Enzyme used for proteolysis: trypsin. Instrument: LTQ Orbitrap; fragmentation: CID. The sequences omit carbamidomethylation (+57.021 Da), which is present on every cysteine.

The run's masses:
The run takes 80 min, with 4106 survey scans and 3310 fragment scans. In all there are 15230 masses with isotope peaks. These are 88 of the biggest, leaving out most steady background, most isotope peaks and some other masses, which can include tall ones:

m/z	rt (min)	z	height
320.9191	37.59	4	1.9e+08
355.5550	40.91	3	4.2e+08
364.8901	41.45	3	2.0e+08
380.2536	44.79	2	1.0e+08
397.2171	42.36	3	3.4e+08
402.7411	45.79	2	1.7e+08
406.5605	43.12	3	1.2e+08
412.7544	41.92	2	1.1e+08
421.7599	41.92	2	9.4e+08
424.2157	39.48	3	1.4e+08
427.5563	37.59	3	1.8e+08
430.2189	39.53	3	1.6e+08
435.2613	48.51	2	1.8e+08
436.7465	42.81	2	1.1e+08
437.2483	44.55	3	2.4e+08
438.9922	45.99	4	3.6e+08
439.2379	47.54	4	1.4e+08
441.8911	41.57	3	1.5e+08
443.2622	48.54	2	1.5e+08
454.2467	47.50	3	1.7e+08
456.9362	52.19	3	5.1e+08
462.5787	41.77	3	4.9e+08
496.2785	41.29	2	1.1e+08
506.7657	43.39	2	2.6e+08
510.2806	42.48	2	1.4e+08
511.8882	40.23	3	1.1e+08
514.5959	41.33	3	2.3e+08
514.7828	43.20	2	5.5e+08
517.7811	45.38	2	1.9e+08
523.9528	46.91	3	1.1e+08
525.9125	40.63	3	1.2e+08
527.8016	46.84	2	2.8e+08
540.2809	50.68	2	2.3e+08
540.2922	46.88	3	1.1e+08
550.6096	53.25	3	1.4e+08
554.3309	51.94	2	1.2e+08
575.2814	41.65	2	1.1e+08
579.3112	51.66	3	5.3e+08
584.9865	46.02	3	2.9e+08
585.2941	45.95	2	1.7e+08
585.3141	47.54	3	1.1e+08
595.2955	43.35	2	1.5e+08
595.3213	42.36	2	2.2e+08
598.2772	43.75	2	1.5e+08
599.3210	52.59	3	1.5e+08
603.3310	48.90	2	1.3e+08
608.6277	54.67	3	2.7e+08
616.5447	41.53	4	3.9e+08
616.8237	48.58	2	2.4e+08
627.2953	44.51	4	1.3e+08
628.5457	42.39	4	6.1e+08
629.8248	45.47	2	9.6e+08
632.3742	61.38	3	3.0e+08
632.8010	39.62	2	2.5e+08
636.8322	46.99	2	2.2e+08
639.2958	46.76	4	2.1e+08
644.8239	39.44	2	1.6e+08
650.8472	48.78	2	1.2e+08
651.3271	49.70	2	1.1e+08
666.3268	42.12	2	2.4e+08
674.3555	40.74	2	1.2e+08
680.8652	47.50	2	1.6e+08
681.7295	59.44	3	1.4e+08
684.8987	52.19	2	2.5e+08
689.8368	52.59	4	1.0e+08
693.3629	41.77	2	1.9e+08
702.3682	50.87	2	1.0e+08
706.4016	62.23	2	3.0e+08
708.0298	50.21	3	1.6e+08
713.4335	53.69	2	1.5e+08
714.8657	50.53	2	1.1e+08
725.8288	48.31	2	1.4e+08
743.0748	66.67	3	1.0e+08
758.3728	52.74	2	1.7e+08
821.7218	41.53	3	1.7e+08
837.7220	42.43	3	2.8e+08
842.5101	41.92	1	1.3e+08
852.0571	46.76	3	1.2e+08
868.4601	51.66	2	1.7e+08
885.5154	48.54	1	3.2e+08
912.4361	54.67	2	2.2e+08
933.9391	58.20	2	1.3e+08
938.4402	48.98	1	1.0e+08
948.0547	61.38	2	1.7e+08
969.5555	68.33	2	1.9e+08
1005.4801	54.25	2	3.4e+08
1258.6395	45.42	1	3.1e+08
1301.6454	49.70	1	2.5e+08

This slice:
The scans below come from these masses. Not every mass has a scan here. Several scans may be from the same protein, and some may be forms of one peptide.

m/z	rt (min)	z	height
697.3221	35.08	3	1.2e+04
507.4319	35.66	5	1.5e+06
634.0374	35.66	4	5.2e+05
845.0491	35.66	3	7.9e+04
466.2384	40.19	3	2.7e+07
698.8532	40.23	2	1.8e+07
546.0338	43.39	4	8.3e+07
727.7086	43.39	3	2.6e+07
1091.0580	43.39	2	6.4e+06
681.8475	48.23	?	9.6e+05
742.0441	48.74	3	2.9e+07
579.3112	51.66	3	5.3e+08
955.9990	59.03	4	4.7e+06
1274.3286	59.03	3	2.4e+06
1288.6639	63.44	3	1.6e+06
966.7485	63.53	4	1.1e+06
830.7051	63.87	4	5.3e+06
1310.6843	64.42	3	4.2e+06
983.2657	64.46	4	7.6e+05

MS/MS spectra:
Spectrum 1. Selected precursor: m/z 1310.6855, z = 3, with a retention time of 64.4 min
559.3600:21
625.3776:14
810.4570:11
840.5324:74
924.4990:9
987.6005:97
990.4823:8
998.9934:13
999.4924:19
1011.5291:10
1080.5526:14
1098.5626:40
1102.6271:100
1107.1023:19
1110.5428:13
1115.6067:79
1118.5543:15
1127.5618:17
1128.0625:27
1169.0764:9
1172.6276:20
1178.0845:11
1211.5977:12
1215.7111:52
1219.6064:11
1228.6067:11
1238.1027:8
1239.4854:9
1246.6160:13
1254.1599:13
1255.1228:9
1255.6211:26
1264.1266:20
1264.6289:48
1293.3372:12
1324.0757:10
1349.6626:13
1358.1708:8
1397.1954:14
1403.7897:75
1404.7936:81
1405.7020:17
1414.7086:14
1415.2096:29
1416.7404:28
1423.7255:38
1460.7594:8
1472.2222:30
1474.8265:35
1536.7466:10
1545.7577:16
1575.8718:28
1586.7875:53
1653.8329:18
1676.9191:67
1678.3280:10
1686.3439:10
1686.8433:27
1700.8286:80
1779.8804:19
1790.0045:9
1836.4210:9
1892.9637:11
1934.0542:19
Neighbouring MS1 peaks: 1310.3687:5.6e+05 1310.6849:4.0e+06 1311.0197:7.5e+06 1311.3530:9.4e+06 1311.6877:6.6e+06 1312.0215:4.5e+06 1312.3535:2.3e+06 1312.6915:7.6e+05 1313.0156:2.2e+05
Best match: LRQNIGQNSSPDIYNPQAGSITTATSLDFPALWLLK, almost certain, 99%
Fragment assignments: 559.3600 y4; 625.3776 b5; 810.4570 b7; 840.5324 y7; 924.4990 b8; 987.6005 y8; 990.4823 b18-NH3++; 998.9934 b18++; 999.4924 b18++ isotope; 1011.5291 b9; 1080.5526 b10-H2O; 1098.5626 b10; 1102.6271 y9; 1107.1023 y21-NH3++; 1115.6067 y21++; 1118.5543 b21-H2O++; 1127.5618 b21++; 1128.0625 b21++ isotope; 1169.0764 b22-H2O++; 1172.6276 y22++; 1178.0845 b22++; 1215.7111 y10; 1219.6064 b23-H2O++; 1228.6067 b23++; 1254.1599 y23++; 1255.1228 b24-H2O++; 1255.6211 b24-NH3++; 1264.1266 b24++; 1264.6289 b24++ isotope; 1349.6626 b26-NH3++; 1358.1708 b26++; 1403.7897 y12; 1404.7936 y12 isotope; 1414.7086 b27++; 1415.2096 b27++ isotope; 1416.7404 y26++; 1423.7255 b13; 1472.2222 b28++; 1474.8265 y13; 1536.7466 b29-H2O++; 1545.7577 b29++; 1575.8718 y14; 1586.7875 b14; 1676.9191 y15; 1686.3439 b32++; 1686.8433 b32++ isotope; 1700.8286 b15; 1779.8804 b16-H2O; 1790.0045 y16; 1934.0542 y18

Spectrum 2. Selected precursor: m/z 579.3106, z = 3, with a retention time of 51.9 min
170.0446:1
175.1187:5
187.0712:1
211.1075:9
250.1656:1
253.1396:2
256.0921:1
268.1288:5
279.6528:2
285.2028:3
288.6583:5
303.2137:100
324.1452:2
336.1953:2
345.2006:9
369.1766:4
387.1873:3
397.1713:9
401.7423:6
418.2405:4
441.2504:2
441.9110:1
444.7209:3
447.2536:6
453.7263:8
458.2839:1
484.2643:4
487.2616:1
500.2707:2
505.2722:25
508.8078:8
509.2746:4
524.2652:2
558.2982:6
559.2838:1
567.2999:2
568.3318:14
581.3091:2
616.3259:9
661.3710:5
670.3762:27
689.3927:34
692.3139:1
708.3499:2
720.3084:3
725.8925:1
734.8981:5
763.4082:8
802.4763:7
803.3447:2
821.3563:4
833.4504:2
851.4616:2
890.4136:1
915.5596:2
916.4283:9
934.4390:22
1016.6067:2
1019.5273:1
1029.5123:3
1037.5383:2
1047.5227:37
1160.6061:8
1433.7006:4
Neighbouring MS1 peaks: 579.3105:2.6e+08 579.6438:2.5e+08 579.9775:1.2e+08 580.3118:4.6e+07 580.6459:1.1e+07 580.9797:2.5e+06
Best match: RLYEEWGIALDSKR, less likely, 35%; or RLYEEWGILADSKR, less likely, 30%; or RLYEEWGIALSDKR, less likely, 20%
The peaks leave doubt about the order of one residue pair.
Fragment assignments under the best match: 175.1187 y1; 253.1396 y4++; 285.2028 y2-H2O; 303.2137 y2; 336.1953 y6-H2O++; 345.2006 y6++; 387.1873 ALDS internal; 401.7423 y7++; 487.2616 y4-H2O; 505.2722 y4; 524.2652 b8++; 616.3259 b10++; 689.3927 y6; 708.3499 b12-H2O++; 802.4763 y7; 916.4283 b7-H2O; 934.4390 b7; 1019.5273 a8; 1029.5123 b8-H2O; 1047.5227 b8; 1433.7006 b12

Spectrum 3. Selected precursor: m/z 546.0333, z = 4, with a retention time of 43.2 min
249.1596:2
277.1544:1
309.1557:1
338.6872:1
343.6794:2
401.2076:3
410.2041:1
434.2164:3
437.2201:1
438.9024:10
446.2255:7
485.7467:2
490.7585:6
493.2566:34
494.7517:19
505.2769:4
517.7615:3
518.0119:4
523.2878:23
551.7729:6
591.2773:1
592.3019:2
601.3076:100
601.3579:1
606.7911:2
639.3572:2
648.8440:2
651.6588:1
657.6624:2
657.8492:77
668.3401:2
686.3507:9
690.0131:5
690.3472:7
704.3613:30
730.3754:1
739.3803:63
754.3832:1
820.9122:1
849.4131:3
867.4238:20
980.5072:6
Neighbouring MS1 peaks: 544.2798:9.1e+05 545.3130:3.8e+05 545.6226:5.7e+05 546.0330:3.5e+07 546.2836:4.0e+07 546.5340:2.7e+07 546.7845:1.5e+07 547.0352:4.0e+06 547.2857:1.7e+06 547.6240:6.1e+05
Best match: IPAGTTYYLVNPHDHQNLK, almost certain, 99%
Fragment assignments: 249.1596 YL-CO internal; 277.1544 YL internal; 401.2076 y10+++; 437.2201 y7-H2O++; 438.9024 y11+++; 446.2255 y7++; 485.7467 y8-H2O++; 493.2566 y12+++; 494.7517 y8++; 517.7615 y18++++; 518.0119 y18++++ isotope; 523.2878 b6-H2O; 551.7729 y9++; 591.2773 PAGTTY internal; 592.3019 y10-H2O++; 601.3076 y10++; 639.3572 y5; 648.8440 y11-H2O++; 657.6624 y17+++; 657.8492 y11++; 686.3507 b7-H2O; 690.0131 y18+++; 690.3472 y18+++ isotope; 704.3613 b7; 730.3754 y12-H2O++; 739.3803 y12++; 754.3832 y6; 820.9122 y13++; 849.4131 b8-H2O; 867.4238 b8; 980.5072 b9

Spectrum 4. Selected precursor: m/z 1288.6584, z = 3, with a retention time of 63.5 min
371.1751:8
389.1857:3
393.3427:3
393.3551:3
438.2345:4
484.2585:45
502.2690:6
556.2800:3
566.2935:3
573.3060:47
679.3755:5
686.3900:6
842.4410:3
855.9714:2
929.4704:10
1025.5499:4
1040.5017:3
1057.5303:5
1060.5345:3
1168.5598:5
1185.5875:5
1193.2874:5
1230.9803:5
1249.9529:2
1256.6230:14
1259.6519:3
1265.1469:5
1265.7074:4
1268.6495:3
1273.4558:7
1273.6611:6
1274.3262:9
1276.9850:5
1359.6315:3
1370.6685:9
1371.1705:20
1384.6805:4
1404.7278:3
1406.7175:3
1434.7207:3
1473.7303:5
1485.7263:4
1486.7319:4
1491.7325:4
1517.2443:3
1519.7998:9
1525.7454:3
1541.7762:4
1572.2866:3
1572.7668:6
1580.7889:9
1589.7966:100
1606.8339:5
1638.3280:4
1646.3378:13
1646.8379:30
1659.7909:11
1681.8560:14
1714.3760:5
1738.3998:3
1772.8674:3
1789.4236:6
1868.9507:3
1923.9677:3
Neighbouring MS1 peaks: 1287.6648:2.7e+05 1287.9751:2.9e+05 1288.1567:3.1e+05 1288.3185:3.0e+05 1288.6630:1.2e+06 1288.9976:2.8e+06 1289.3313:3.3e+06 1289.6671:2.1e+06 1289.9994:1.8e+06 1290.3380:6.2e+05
Best match: (carb)-MITLAIPVNKPGRFESFFLSSTQAQQSYLQGFSK, highly likely, 85%
Fragment assignments: 371.1751 b3-H2O; 389.1857 b3; 438.2345 y4; 484.2585 b4-H2O; 502.2690 b4; 566.2935 y5; 573.3060 b5; 679.3755 y6; 686.3900 b6; 842.4410 y7; 855.9714 b15++; 929.4704 y8; 1040.5017 y9-NH3; 1057.5303 y9; 1168.5598 y10-NH3; 1185.5875 y10; 1256.6230 y11; 1370.6685 y24++; 1371.1705 y24++ isotope; 1384.6805 y12; 1434.7207 y25++; 1485.7263 y13; 1486.7319 y13 isotope; 1491.7325 y26++; 1572.7668 y14; 1580.7889 y28-H2O++; 1589.7966 y28++; 1646.3378 y29++; 1646.8379 y29++ isotope; 1659.7909 y15; 1681.8560 y30++; 1738.3998 y31++; 1772.8674 y16

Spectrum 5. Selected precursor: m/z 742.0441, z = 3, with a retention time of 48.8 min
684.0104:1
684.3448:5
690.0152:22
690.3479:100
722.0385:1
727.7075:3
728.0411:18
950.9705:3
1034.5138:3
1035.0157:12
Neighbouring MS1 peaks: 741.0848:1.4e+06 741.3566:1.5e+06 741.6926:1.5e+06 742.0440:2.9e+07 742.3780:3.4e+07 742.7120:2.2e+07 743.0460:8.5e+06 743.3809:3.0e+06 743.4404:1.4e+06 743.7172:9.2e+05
Best match: (carb)-IPAGTTYYLVNPHDHQNLK, less likely, 35%
Fragment assignments: 690.0152 y18+++; 1034.5138 y18++

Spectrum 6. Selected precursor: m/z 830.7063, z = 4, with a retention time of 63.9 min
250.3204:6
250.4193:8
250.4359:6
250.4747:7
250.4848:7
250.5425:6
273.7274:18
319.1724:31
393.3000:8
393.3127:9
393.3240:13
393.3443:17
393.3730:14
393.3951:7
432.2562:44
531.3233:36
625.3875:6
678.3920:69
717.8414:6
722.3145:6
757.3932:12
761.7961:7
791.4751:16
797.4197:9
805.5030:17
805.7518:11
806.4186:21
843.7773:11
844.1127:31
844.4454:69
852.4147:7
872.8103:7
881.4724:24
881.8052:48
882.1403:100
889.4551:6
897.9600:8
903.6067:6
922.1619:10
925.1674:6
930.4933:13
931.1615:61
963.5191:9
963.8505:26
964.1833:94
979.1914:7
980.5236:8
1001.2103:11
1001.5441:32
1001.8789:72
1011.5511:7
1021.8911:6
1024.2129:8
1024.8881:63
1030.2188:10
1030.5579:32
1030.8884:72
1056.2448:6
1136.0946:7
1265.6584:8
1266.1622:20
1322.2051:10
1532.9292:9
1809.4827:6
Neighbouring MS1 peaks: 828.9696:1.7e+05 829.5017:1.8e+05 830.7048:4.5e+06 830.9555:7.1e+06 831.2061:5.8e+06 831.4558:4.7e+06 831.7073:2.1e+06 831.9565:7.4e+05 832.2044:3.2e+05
Best match: (carb)-IVQFQSKPNTILLPHHADADFLLFVLSGR, about even, 40%
Fragment assignments: 319.1724 y3; 432.2562 y4; 531.3233 y5; 678.3920 y6; 791.4751 y7; 843.7773 b22+++; 844.1127 b22+++ isotope; 844.4454 b22+++ 2nd isotope; 881.4724 b23+++; 881.8052 b23+++ isotope; 882.1403 b23+++ 2nd isotope; 889.4551 y16-NH3++; 897.9600 y16++; 930.4933 b24+++; 963.5191 b25+++; 963.8505 b25+++ isotope; 1001.2103 b26+++; 1001.5441 b26+++ isotope; 1001.8789 b26+++ 2nd isotope; 1030.2188 b27+++; 1030.5579 b27+++ isotope; 1030.8884 b27+++ 2nd isotope

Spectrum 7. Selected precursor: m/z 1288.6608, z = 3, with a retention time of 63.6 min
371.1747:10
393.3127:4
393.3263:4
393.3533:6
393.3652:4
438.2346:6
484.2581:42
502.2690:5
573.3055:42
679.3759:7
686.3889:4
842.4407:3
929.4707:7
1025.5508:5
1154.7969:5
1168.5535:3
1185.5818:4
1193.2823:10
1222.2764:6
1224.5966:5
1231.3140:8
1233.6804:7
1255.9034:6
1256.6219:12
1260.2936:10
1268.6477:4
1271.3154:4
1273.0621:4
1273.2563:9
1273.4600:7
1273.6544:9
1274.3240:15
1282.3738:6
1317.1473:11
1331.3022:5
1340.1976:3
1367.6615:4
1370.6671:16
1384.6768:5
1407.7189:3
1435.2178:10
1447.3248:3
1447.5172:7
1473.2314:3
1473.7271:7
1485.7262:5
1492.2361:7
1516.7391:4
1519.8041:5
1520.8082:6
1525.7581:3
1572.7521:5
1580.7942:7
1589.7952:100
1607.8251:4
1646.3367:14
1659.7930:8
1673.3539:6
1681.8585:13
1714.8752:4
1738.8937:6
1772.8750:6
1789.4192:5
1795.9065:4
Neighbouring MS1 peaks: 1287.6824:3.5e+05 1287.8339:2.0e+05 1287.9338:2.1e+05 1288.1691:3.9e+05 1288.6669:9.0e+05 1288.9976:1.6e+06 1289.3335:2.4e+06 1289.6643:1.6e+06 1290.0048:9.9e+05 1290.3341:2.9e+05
Best match: (carb)-MITLAIPVNKPGRFESFFLSSTQAQQSYLQGFSK, less likely, 35%
Fragment assignments: 371.1747 b3-H2O; 438.2346 y4; 484.2581 b4-H2O; 502.2690 b4; 573.3055 b5; 679.3759 y6; 686.3889 b6; 842.4407 y7; 929.4707 y8; 1168.5535 y10-NH3; 1185.5818 y10; 1256.6219 y11; 1340.1976 b24++; 1367.6615 y12-NH3; 1370.6671 y24++; 1384.6768 y12; 1485.7262 y13; 1572.7521 y14; 1580.7942 y28-H2O++; 1589.7952 y28++; 1646.3367 y29++; 1659.7930 y15; 1673.3539 y30-NH3++; 1681.8585 y30++; 1772.8750 y16

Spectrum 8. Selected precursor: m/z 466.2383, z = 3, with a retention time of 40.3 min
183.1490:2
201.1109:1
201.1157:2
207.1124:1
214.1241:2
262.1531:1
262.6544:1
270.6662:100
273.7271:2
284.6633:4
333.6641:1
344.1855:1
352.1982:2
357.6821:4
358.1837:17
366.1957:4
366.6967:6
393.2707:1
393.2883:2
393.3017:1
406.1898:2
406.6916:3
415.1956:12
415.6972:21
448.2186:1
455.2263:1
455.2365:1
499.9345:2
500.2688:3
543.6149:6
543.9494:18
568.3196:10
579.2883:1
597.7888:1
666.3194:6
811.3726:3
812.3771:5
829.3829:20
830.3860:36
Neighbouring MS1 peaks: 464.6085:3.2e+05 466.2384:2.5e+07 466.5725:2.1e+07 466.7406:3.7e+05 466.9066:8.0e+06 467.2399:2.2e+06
Best match: SRNPIYSNNFGK, highly likely, 90%
Fragment assignments: 284.6633 b5++; 333.6641 y6++; 357.6821 b6-NH3++; 358.1837 b3; 366.1957 b6++; 406.1898 y7-H2O++; 415.1956 y7++; 448.2186 y4-NH3; 455.2365 b4; 568.3196 b5; 579.2883 y5; 666.3194 y6; 811.3726 y7-H2O; 829.3829 y7

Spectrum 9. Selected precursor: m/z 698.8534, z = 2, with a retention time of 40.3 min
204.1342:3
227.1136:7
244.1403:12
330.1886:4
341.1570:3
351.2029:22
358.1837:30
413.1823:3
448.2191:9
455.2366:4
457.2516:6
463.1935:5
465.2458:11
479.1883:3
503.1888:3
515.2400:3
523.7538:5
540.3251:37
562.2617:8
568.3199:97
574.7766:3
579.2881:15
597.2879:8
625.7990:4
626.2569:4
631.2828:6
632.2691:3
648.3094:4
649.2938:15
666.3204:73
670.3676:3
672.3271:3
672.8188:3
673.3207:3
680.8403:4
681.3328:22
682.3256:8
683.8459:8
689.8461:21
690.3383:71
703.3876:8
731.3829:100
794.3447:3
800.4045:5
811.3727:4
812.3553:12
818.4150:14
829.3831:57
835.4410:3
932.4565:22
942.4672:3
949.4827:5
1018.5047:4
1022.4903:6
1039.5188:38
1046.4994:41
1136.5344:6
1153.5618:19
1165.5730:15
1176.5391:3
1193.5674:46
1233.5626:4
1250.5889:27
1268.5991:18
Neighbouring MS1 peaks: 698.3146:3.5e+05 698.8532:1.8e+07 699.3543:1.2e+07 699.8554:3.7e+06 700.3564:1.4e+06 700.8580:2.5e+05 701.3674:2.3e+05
Same neutral mass as scan 8, at another charge and at about the same time. Recurring here: scan 8's b3, b4, b5, y5, y6 and y7.
Best match: SRNPIYSNNFGK, almost certain, 99%
Fragment assignments: 204.1342 y2; 227.1136 b2-NH3; 244.1403 b2; 330.1886 a3; 341.1570 b3-NH3; 351.2029 y3; 358.1837 b3; 448.2191 y4-NH3; 455.2366 b4; 463.1935 SNNF internal; 465.2458 y4; 479.1883 YSNN internal; 515.2400 b9-NH3++; 523.7538 b9++; 540.3251 a5; 562.2617 y5-NH3; 568.3199 b5; 579.2881 y5; 597.2879 b10++; 625.7990 b11++; 648.3094 y6-H2O; 649.2938 y6-NH3; 666.3204 y6; 689.8461 precursor-H2O++; 690.3383 precursor-NH3++; 703.3876 a6; 731.3829 b6; 800.4045 b7-H2O; 811.3727 y7-H2O; 812.3553 y7-NH3; 818.4150 b7; 829.3831 y7; 932.4565 b8; 942.4672 y8; 1018.5047 a9; 1022.4903 y9-NH3; 1039.5188 y9; 1046.4994 b9; 1136.5344 y10-NH3; 1153.5618 y10; 1165.5730 a10; 1176.5391 b10-NH3; 1193.5674 b10; 1233.5626 b11-NH3; 1250.5889 b11

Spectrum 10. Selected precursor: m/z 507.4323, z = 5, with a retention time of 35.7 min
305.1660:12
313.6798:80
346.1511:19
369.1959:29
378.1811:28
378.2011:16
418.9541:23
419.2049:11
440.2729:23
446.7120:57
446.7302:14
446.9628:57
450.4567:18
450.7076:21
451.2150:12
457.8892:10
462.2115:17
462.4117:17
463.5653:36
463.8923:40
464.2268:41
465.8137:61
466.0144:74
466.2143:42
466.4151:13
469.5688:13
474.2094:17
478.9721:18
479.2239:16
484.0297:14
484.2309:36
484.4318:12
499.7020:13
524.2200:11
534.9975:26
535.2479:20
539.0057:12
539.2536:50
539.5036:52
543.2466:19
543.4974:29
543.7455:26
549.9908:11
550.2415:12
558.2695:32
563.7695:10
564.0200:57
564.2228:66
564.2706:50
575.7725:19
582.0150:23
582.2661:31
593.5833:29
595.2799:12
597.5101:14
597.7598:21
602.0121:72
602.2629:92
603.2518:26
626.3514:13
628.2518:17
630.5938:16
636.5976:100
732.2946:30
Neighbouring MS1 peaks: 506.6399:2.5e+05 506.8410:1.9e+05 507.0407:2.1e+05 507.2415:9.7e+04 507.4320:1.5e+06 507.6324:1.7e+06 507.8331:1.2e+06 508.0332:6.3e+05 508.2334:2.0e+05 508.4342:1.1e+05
Best match: (pyro)-QPHQEEEHEQKEEHEWHRK, almost certain, 99%
Fragment assignments: 305.1660 y4-NH3++; 313.6798 y4++; 346.1511 b3; 369.1959 y5-H2O++; 378.2011 y5++; 440.2729 y3; 446.7302 y6++; 465.8137 y17^5; 466.0144 y17^5 isotope; 466.2143 y17^5 2nd isotope; 466.4151 y17^5 3rd isotope; 469.5688 y10+++; 474.2094 b4; 499.7020 b8++; 558.2695 y12+++; 564.2228 b9++; 575.7725 y8++; 593.5833 b14+++; 603.2518 b5; 626.3514 y4; 628.2518 b10++; 636.5976 b15+++; 732.2946 b6

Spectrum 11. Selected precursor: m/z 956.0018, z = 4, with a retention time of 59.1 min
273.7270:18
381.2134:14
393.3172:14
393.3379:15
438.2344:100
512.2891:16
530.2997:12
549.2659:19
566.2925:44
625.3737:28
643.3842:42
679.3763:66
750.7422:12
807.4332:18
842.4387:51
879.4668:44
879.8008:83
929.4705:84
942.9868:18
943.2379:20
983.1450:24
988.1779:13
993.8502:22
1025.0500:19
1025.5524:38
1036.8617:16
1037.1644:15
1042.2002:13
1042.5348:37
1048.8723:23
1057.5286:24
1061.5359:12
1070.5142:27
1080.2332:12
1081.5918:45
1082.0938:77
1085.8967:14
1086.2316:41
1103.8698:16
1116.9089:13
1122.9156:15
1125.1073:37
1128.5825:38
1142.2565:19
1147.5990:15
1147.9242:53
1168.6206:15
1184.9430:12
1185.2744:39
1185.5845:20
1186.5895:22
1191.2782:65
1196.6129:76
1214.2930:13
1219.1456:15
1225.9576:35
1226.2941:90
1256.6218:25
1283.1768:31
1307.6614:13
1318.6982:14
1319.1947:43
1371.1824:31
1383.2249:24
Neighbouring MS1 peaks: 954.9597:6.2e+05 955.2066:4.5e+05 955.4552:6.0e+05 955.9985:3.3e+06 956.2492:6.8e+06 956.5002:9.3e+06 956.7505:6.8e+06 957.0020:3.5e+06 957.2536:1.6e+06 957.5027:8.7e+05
Against scan 4, the neutral mass is about 42.98 Da lighter. The peaks in common include that scan's y4, y5, y6, y7, y8, y9, y10 and y11.
Best match: MITLAIPVNKPGRFESFFLSSTQAQQSYLQGFSK, almost certain, 99%
Fragment assignments: 381.2134 y3; 438.2344 y4; 512.2891 b5-H2O; 530.2997 b5; 549.2659 y5-NH3; 566.2925 y5; 625.3737 b6-H2O; 643.3842 b6; 679.3763 y6; 842.4387 y7; 879.4668 b24+++; 879.8008 b24+++ isotope; 929.4705 y8; 993.8502 b27+++; 1025.0500 b18++; 1025.5524 b18++ isotope; 1057.5286 y9; 1081.5918 b19++; 1082.0938 b19++ isotope; 1085.8967 b29+++; 1086.2316 b29+++ isotope; 1125.1073 b20++; 1128.5825 b30+++; 1147.5990 b31+++; 1147.9242 b31+++ isotope; 1168.6206 b21++; 1185.5845 y10; 1186.5895 y10 isotope; 1196.6129 b32+++; 1219.1456 b22++; 1256.6218 y11; 1283.1768 b23++; 1318.6982 b24++

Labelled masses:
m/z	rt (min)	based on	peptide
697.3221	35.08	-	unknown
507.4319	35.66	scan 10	(pyro)-QPHQEEEHEQKEEHEWHRK
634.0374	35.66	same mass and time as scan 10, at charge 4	(pyro)-QPHQEEEHEQKEEHEWHRK
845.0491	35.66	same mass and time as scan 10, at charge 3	(pyro)-QPHQEEEHEQKEEHEWHRK
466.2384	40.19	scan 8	SRNPIYSNNFGK
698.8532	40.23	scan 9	SRNPIYSNNFGK
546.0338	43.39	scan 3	IPAGTTYYLVNPHDHQNLK
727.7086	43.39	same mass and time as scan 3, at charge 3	IPAGTTYYLVNPHDHQNLK
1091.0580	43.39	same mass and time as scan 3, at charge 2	IPAGTTYYLVNPHDHQNLK
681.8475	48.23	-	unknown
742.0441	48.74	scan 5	(carb)-IPAGTTYYLVNPHDHQNLK (only a guess)
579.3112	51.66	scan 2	RLYEEWGIALDSKR (only a guess)
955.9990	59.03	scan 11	MITLAIPVNKPGRFESFFLSSTQAQQSYLQGFSK
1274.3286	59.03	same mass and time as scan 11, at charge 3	MITLAIPVNKPGRFESFFLSSTQAQQSYLQGFSK
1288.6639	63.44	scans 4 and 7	(carb)-MITLAIPVNKPGRFESFFLSSTQAQQSYLQGFSK
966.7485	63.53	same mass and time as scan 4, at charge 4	(carb)-MITLAIPVNKPGRFESFFLSSTQAQQSYLQGFSK
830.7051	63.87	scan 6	(carb)-IVQFQSKPNTILLPHHADADFLLFVLSGR (only a guess)
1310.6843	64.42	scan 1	LRQNIGQNSSPDIYNPQAGSITTATSLDFPALWLLK
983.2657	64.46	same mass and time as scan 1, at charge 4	LRQNIGQNSSPDIYNPQAGSITTATSLDFPALWLLK